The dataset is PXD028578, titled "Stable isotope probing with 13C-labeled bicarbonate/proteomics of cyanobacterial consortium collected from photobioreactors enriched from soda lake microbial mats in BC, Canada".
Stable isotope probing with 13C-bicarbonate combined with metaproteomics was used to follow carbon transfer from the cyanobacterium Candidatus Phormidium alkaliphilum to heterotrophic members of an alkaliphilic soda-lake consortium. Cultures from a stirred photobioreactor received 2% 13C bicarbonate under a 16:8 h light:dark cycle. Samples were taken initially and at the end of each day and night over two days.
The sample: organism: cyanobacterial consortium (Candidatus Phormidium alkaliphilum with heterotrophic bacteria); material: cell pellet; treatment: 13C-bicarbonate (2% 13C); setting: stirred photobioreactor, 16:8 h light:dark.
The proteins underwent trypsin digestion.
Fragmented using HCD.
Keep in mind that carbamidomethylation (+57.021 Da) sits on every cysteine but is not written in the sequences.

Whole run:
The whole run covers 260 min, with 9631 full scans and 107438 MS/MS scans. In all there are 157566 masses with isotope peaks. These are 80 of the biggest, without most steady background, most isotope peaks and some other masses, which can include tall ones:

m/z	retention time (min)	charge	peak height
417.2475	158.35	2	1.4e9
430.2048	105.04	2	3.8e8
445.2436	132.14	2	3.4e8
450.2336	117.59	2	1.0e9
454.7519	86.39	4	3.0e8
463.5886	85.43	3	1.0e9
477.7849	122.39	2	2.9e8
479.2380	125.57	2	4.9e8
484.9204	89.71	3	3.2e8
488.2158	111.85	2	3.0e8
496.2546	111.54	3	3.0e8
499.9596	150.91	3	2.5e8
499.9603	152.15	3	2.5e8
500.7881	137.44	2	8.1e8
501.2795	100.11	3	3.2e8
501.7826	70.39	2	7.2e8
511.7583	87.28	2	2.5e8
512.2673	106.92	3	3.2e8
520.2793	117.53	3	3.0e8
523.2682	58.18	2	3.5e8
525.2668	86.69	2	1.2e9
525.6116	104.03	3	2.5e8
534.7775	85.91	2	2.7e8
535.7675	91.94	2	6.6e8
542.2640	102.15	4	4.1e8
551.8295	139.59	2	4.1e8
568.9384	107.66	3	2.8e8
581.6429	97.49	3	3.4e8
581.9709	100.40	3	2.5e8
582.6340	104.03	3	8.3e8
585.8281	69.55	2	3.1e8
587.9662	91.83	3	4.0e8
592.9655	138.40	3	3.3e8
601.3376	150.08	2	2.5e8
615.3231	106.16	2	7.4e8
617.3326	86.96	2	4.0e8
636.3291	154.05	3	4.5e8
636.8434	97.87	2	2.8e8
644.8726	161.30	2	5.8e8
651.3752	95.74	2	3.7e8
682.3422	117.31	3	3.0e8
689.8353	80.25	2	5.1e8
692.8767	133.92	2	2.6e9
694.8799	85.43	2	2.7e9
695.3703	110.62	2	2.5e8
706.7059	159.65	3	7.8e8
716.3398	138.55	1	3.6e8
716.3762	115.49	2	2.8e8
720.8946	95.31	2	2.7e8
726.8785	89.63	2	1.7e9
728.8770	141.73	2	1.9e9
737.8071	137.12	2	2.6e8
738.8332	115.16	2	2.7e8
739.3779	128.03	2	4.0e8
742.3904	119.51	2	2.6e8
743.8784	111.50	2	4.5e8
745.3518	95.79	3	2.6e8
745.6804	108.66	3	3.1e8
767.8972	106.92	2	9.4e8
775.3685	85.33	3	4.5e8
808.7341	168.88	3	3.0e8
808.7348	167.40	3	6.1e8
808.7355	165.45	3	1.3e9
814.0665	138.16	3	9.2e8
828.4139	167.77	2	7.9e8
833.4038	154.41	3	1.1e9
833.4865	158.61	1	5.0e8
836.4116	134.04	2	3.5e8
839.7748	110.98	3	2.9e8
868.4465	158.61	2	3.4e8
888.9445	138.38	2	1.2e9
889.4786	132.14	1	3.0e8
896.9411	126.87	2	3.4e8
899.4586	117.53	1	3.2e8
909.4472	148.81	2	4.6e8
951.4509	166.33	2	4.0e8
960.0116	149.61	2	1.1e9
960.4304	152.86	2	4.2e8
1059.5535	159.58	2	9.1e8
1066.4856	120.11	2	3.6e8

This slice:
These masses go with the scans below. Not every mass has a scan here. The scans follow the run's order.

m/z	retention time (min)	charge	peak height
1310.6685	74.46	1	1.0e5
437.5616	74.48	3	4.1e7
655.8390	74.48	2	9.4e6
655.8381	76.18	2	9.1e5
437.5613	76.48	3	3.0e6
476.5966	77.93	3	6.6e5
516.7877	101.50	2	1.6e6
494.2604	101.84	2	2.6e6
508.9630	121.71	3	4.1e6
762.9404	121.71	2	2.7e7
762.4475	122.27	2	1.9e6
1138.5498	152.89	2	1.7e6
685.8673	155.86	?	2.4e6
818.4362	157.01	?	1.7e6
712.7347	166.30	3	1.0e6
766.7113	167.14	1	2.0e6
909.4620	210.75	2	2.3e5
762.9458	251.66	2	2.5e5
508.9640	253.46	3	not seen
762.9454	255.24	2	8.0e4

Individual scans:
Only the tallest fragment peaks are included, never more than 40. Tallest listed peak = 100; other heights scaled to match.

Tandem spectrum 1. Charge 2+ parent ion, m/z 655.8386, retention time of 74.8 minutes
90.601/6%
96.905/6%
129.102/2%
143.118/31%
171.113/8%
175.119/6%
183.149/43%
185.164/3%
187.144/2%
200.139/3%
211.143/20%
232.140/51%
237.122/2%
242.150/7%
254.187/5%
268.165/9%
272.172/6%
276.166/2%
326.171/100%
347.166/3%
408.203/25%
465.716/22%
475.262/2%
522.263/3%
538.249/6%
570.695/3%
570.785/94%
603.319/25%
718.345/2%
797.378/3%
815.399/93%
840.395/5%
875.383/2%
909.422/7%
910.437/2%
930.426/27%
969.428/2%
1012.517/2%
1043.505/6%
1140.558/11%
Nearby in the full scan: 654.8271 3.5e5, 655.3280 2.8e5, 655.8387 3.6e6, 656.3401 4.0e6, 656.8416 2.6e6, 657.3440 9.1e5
Annotation:
175.119 → y1 +R
232.140 → y2 +G
347.166 → y3 +D
475.262 → y4 +K
603.319 → y6 +GA
718.345 → y7 +D
815.399 → y8 +P
408.203 → y8 2+
930.426 → y9 +D
465.716 → y9 2+
1043.505 → y10 +L
522.263 → y10 2+
1140.558 → y11 +P
570.785 → y11 2+
171.113 → b2 +GI
268.165 → b3 +P
143.118 → a2
183.149 → int. IP-CO
200.139 → int. AK
211.143 → int. IP
326.171 → int. PLD
538.249 → int. PLDPD
Candidate: GIPLDPDGAKDGR
Confidence: 99%
Other contenders: none in contention

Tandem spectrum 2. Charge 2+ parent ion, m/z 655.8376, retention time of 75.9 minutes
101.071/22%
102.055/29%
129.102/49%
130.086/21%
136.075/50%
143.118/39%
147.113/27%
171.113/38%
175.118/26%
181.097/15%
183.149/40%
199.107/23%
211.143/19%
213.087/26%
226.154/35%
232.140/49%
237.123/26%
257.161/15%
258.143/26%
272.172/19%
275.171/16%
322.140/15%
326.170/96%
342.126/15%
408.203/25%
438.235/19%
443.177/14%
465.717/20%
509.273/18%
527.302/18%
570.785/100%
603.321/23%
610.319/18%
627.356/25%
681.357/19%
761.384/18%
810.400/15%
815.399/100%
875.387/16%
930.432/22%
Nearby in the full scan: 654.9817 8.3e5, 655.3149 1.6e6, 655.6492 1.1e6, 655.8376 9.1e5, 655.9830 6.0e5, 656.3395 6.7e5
Same precursor as scan 1. The peaks in common include that scan's y1, y2, y6, y8, y8 2+, y9, y9 2+ and y11 2+.
Annotation:
175.118 → y1 +R
232.140 → y2 +G
603.321 → y6
815.399 → y8 +PD
408.203 → y8 2+
930.432 → y9 +D
465.717 → y9 2+
570.785 → y11 2+ +PL
171.113 → b2 +GI
143.118 → a2
257.161 → int. GAK
326.170 → int. PLD
Candidate: GIPLDPDGAKDGR
Confidence: 99%
Other contenders: none in contention
Likely interfering peptide: TPDEPKINEEEATAYQK, charge 3, m/z 654.98; its peaks: y1 147.113, b2 199.107, y2 275.171, y3 438.235, b4 443.177, y4 509.273, y5 610.319, y6 681.357, y7 810.400

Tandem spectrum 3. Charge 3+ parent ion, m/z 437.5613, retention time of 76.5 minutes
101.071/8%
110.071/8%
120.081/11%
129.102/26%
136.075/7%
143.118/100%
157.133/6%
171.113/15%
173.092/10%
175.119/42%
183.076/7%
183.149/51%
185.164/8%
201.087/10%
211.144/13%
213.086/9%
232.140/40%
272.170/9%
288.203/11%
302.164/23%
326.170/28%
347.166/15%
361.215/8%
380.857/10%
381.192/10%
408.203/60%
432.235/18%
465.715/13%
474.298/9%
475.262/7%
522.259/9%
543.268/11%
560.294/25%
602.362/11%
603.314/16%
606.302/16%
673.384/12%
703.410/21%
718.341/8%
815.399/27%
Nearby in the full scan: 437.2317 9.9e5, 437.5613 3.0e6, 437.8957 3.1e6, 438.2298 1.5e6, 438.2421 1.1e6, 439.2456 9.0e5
Same neutral mass as scan 1, in a different charge state, but 2 min later. The peaks in common include scan 1's y3, y4, y6, y7, y8, y8 2+, y9 2+ and y10 2+.
Annotation:
175.119 → y1 +R
232.140 → y2 +G
347.166 → y3 +D
475.262 → y4 +K
603.314 → y6 +GA
302.164 → y6 2+
718.341 → y7 +D
815.399 → y8 +P
408.203 → y8 2+
465.715 → y9 2+ +D
522.259 → y10 2+ +L
380.857 → y11 3+ +P
171.113 → b2 +GI
143.118 → a2
183.149 → int. IP-CO
211.144 → int. IP
213.086 → int. DP
326.170 → int. PLD
381.192 → y11 3+ M+1
Candidate: GIPLDPDGAKDGR
Confidence: 99%
Other contenders: none in contention

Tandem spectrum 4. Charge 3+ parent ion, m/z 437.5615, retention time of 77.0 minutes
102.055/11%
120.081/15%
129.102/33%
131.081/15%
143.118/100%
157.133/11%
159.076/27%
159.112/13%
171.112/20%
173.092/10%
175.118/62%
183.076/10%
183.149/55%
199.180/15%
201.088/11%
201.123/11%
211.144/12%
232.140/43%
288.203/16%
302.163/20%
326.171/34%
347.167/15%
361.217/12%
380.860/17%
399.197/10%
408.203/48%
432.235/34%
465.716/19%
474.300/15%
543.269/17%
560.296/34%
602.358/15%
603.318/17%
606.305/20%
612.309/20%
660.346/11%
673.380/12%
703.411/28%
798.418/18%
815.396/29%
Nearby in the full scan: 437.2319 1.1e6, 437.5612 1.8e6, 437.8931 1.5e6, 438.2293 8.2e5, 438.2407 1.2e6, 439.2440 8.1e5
Same neutral mass as scan 1, at another charge, but 2 min later. The peaks in common include scan 1's b2, y1, y2, y3, y6, y8, y8 2+ and y9 2+.
Annotation:
175.118 → y1 +R
232.140 → y2 +G
347.167 → y3 +D
603.318 → y6 +GAK
302.163 → y6 2+
815.396 → y8 +PD
408.203 → y8 2+
465.716 → y9 2+ +D
380.860 → y11 3+ +PL
171.112 → b2 +GI
399.197 → y8-H2O 2+
143.118 → a2
183.149 → int. IP-CO
211.144 → int. IP
326.171 → int. PLD
Candidate: GIPLDPDGAKDGR
Confidence: 99%
Other contenders: none in contention

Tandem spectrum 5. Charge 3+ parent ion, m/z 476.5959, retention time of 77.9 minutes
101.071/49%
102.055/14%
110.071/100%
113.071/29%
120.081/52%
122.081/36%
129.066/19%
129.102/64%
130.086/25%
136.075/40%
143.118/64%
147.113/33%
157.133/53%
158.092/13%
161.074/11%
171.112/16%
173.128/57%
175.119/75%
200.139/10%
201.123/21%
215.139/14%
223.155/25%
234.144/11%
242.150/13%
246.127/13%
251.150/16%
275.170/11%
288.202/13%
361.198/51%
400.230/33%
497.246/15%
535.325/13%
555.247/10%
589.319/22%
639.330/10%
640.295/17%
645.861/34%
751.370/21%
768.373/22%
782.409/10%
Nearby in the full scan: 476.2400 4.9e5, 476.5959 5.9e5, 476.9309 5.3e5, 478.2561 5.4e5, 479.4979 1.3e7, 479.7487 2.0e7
Annotation:
175.119 → y1 +R
288.202 → y2 +L
589.319 → y9 2+
645.861 → y10 2+ +I
251.150 → b2 +HI
158.092 → y1-NH3
361.198 → b3-H2O
223.155 → a2
101.071 → imm. Q
110.071 → imm. H
136.075 → imm. Y
Candidate: HIQDRDVYLLR
Confidence: 65%
Other contenders: none in contention

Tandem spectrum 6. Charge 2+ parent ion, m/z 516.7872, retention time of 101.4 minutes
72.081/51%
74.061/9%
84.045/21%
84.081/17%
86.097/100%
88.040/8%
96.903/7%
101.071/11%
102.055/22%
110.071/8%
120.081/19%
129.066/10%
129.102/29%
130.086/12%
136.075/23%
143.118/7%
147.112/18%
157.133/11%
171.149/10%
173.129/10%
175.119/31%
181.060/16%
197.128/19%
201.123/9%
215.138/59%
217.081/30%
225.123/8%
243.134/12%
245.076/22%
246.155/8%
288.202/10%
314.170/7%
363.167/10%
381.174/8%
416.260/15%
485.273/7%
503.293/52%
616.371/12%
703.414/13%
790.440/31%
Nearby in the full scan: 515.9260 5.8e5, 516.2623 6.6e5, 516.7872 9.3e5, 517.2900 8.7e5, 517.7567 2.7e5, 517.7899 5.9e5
Annotation:
175.119 → y1 +R
246.155 → y2 +A
416.260 → y4 +GL
503.293 → y5 +S
616.371 → y6 +L
703.414 → y7 +S
790.440 → y8 +S
243.134 → b2 +EL
225.123 → b2-H2O
102.055 → a1
215.138 → a2
173.129 → int. LS-CO
201.123 → int. LS
84.045 → imm. E-H2O
86.097 → imm. L/I
Candidate: ELSSLSGLAR
Confidence: 98%
Other contenders: none in contention

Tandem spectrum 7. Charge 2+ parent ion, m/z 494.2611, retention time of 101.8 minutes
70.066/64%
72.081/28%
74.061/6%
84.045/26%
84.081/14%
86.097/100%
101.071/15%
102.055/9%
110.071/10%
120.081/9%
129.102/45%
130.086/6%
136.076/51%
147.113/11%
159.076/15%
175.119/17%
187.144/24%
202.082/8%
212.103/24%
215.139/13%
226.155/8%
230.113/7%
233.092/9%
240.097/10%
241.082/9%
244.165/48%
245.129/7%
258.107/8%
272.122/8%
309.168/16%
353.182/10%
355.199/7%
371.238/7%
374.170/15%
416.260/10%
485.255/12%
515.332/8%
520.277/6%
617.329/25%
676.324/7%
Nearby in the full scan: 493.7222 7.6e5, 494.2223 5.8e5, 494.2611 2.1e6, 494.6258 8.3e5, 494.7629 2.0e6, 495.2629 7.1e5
Annotation:
147.113 → y1 +K
244.165 → y2 +P
520.277 → y4 +FE
617.329 → y5 +P
309.168 → y5 2+
258.107 → b2 +QE
129.102 → y1-H2O
130.086 → y1-NH3
226.155 → y2-H2O
355.199 → y3-H2O
240.097 → b2-H2O
241.082 → b2-NH3
353.182 → b3-H2O
101.071 → a1
230.113 → a2
485.255 → prec-H2O 2+
245.129 → int. PF
374.170 → int. PFE
70.066 → imm. P
84.045 → imm. E-H2O
84.081 → imm. K-NH3
86.097 → imm. L/I
102.055 → imm. E
120.081 → imm. F
Candidate: QELPFEPK
Confidence: 99%
Other contenders: none in contention

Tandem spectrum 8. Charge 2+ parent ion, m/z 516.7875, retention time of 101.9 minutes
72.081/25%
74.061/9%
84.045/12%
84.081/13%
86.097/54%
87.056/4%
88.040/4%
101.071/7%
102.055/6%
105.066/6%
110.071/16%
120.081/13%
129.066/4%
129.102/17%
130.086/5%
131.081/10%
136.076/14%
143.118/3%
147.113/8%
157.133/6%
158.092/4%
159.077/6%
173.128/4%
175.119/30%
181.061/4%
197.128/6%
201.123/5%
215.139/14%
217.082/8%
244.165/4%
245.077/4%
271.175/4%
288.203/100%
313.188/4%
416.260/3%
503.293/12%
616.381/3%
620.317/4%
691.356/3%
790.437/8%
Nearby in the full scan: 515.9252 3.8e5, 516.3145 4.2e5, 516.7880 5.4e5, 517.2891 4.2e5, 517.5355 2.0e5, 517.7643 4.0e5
Same precursor as scan 6. Shared peaks include scan 6's y1, y4, y5, y6 and y8.
Annotation:
175.119 → y1 +R
416.260 → y4 +GLA
503.293 → y5 +S
616.381 → y6 +L
790.437 → y8 +SS
158.092 → y1-NH3
102.055 → a1
215.139 → a2
84.045 → imm. E-H2O
86.097 → imm. L/I
Candidate: ELSSLSGLAR
Confidence: 98%
Other contenders: none in contention

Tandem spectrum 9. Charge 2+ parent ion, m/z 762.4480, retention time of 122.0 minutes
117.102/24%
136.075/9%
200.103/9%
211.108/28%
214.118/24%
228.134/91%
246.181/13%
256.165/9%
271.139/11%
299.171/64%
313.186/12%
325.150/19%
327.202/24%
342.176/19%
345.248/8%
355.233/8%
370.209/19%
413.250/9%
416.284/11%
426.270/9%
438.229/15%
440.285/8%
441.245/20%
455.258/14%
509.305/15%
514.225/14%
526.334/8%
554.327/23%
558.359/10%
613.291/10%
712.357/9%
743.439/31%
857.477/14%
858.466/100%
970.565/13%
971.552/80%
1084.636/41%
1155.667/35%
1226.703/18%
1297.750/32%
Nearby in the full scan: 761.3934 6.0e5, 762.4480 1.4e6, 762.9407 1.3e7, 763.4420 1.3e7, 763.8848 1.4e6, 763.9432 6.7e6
Annotation:
246.181 → y2 +VK
345.248 → y3 +V
416.284 → y4 +A
558.359 → y6 +AA
743.439 → y8 +GQ
857.477 → y9 +N
970.565 → y10 +I
228.134 → b2 +VQ
299.171 → b3 +A
370.209 → b4 +A
441.245 → b5 +A
554.327 → b6 +L
211.108 → b2-NH3
413.250 → a5
526.334 → a6
214.118 → int. AAA
256.165 → int. AAL
271.139 → int. QAA
313.186 → int. AAAV
327.202 → int. AAAL
342.176 → int. QAAA
Candidate: VQAAALINGQAAAVVK
Confidence: 99%
Other contenders: none in contention

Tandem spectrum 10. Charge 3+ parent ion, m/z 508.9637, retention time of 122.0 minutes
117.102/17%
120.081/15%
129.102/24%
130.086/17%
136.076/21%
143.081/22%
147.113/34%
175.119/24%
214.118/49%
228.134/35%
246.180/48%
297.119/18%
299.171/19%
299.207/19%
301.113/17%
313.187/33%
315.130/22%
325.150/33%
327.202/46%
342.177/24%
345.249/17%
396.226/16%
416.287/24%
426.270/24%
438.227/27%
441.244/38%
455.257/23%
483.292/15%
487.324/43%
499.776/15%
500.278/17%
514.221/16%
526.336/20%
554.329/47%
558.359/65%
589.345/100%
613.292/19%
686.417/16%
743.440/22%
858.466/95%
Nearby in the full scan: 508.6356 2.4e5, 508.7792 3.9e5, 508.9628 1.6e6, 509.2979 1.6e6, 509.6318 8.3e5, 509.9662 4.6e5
Compared with scan 9, this peptide measures about 0.99 Da heavier. Shared peaks include that scan's b3, b5, b6, y2, y3, y4, y6 and y8. Shifted by that mass: that scan's y9 to 858.466.
Annotation:
147.113 → y1 +K
246.180 → y2 +V
345.249 → y3 +V
416.287 → y4 +A
487.324 → y5 +A
558.359 → y6 +A
686.417 → y7 +Q
743.440 → y8 +G
858.466 → y9 +N[Deamidated]
228.134 → b2 +VQ
299.171 → b3 +A
441.244 → b5 +AA
554.329 → b6 +L
129.102 → y1-H2O
130.086 → y1-NH3
526.336 → a6
143.081 → int. AA
214.118 → int. AAA
301.113 → int. N[Deamidated]GQ
313.187 → int. AAAV
327.202 → int. AAAL
342.177 → int. QAAA
Candidate: VQAAALIN[Deamidated]GQAAAVVK
Confidence: 90%
Other contenders: none in contention

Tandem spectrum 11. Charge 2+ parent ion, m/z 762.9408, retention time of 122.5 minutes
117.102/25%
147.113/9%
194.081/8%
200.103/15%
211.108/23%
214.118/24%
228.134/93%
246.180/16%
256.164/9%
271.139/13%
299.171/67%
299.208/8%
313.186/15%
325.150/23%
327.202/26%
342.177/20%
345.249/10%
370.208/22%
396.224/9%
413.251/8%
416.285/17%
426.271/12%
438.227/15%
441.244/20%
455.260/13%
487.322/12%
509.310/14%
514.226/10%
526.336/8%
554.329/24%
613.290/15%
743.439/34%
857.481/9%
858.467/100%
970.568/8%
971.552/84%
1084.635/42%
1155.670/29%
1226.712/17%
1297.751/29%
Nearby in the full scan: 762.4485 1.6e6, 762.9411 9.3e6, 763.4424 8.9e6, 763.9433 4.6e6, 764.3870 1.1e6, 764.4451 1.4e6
The same neutral mass as scan 10, at another charge. Shared peaks include that scan's b6, y1, y2, y3, y4, y5, y8 and y9.
Annotation:
147.113 → y1 +K
246.180 → y2 +V
345.249 → y3 +V
416.285 → y4 +A
487.322 → y5 +A
743.439 → y8 +GQA
858.467 → y9 +N[Deamidated]
971.552 → y10 +I
1084.635 → y11 +L
1155.670 → y12 +A
1226.712 → y13 +A
1297.751 → y14 +A
228.134 → b2 +VQ
299.171 → b3 +A
370.208 → b4 +A
441.244 → b5 +A
554.329 → b6 +L
211.108 → b2-NH3
413.251 → a5
526.336 → a6
200.103 → int. QA
214.118 → int. AAA
256.164 → int. AAL
271.139 → int. QAA
313.186 → int. AAAV
327.202 → int. AAAL
342.177 → int. QAAA
Candidate: VQAAALIN[Deamidated]GQAAAVVK
Confidence: 99%
Other contenders: none in contention

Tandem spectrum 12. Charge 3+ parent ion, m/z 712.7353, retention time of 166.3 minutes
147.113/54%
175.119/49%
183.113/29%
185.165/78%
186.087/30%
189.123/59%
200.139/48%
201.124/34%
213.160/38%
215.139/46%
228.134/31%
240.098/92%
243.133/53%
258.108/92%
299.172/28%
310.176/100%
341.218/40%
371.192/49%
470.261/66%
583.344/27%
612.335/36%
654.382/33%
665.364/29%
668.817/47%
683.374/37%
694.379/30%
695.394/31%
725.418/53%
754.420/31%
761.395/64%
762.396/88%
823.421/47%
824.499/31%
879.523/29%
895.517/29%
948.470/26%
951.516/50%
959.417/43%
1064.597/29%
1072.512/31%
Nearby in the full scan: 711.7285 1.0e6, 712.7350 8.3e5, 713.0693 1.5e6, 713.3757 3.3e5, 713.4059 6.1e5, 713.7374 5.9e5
Annotation: nothing assigned
Candidate: no confident match

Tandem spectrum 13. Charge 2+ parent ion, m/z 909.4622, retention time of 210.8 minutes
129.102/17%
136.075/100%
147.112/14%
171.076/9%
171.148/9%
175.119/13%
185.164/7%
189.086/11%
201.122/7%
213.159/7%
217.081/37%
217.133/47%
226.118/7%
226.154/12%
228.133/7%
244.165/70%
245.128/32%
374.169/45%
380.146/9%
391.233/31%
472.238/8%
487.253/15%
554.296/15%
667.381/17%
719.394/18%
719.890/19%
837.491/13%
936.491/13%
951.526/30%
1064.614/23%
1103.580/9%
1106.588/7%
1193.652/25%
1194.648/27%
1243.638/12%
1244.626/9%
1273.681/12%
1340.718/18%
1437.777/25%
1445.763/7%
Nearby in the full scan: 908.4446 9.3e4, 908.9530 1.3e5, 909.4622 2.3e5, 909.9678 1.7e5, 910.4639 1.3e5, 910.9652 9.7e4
Annotation:
147.112 → y1 +K
244.165 → y2 +P
391.233 → y3 +F
554.296 → y4 +Y
667.381 → y5 +L
837.491 → y7 +GI
951.526 → y8 +N
1064.614 → y9 +I
1193.652 → y10 +E
1340.718 → y11 +F
1437.777 → y12 +P
719.394 → y12 2+
217.081 → b2 +TD
380.146 → b3 +Y
129.102 → y1-H2O
226.154 → y2-H2O
189.086 → a2
217.133 → int. PF-CO
228.133 → int. IN
245.128 → int. PF
374.169 → int. PFE
487.253 → int. PFEI
136.075 → imm. Y
719.890 → y12 2+ M+1
1194.648 → y10 M+1
Candidate: TDYPFEINGILYFPK picked at isotope +1
Confidence: 99%
Other contenders: none in contention

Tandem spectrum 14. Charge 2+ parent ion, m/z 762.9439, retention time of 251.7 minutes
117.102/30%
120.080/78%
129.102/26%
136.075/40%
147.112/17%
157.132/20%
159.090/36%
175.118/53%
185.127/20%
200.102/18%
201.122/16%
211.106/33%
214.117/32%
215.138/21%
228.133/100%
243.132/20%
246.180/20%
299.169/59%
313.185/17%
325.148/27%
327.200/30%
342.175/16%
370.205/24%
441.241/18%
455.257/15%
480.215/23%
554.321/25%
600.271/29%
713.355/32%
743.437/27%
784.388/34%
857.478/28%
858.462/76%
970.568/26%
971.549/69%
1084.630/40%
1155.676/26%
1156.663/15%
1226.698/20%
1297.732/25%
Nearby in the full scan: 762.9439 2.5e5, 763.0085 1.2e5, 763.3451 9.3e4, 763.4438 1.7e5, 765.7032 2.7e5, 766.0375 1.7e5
The same neutral mass as scan 10, at another charge, but 130 min later. Recurring here: that scan's b2, b3, b5, b6, y1, y2, y8 and y9.
Annotation:
147.112 → y1 +K
246.180 → y2 +V
743.437 → y8
858.462 → y9 +N[Deamidated]
971.549 → y10 +I
1084.630 → y11 +L
1155.676 → y12 +A
1226.698 → y13 +A
1297.732 → y14 +A
228.133 → b2 +VQ
299.169 → b3 +A
370.205 → b4 +A
441.241 → b5 +A
554.321 → b6 +L
129.102 → y1-H2O
211.106 → b2-NH3
157.132 → int. AL-CO
185.127 → int. AL
200.102 → int. QA
214.117 → int. AAA
313.185 → int. AAAV
327.200 → int. AAAL
342.175 → int. QAAA
Candidate: VQAAALIN[Deamidated]GQAAAVVK
Confidence: 98%
Other contenders: none in contention

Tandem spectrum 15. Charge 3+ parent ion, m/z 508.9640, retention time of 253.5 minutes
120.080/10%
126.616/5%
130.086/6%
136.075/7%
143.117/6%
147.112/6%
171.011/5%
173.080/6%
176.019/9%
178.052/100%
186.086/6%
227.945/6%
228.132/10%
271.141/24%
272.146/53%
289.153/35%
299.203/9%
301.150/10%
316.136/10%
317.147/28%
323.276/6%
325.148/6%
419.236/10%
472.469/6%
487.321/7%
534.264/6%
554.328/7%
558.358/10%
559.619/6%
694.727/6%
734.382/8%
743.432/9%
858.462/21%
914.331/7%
Same precursor as scan 10, but 131 min later. Shared peaks include scan 10's b2, b6, y1, y5, y6, y8 and y9.
Annotation:
147.112 → y1 +K
487.321 → y5
558.358 → y6 +A
743.432 → y8 +GQ
858.462 → y9 +N[Deamidated]
228.132 → b2 +VQ
554.328 → b6
130.086 → y1-NH3
Candidate: VQAAALIN[Deamidated]GQAAAVVK
Confidence: 80%
Other contenders: none in contention

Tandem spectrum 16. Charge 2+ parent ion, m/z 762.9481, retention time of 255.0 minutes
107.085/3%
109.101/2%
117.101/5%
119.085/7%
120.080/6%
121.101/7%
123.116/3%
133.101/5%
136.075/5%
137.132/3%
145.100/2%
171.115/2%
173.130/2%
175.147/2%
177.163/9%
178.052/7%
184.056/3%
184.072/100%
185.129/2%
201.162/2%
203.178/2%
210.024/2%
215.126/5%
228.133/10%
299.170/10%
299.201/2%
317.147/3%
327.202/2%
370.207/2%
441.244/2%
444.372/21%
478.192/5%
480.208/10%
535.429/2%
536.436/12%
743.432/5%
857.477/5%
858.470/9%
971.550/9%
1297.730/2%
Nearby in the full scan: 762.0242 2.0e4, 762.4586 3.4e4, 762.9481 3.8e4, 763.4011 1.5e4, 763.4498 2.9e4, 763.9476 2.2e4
Same precursor as scan 14, but 3 min later. Shared peaks include that scan's b2, b3, b4, b5, y8, y9, y10 and y14.
Annotation:
743.432 → y8
858.470 → y9 +N[Deamidated]
971.550 → y10 +I
1297.730 → y14
228.133 → b2 +VQ
299.170 → b3 +A
370.207 → b4 +A
441.244 → b5 +A
Candidate: VQAAALIN[Deamidated]GQAAAVVK
Confidence: 80%
Other contenders: none in contention

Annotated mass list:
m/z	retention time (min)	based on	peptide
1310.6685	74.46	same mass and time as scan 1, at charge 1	GIPLDPDGAKDGR
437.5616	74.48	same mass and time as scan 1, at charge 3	GIPLDPDGAKDGR
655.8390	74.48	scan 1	GIPLDPDGAKDGR
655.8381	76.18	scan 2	GIPLDPDGAKDGR
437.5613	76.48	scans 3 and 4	GIPLDPDGAKDGR
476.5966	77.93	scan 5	HIQDRDVYLLR (uncertain)
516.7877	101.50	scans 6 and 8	ELSSLSGLAR
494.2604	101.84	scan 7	QELPFEPK
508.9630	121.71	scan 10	VQAAALIN[Deamidated]GQAAAVVK
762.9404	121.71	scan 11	VQAAALIN[Deamidated]GQAAAVVK
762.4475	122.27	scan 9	VQAAALINGQAAAVVK
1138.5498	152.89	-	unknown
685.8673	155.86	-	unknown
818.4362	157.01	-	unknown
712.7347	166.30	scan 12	unknown
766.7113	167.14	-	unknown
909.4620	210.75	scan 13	TDYPFEINGILYFPK picked at isotope +1
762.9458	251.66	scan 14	VQAAALIN[Deamidated]GQAAAVVK
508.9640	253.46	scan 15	VQAAALIN[Deamidated]GQAAAVVK (uncertain)
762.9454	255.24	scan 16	VQAAALIN[Deamidated]GQAAAVVK (uncertain)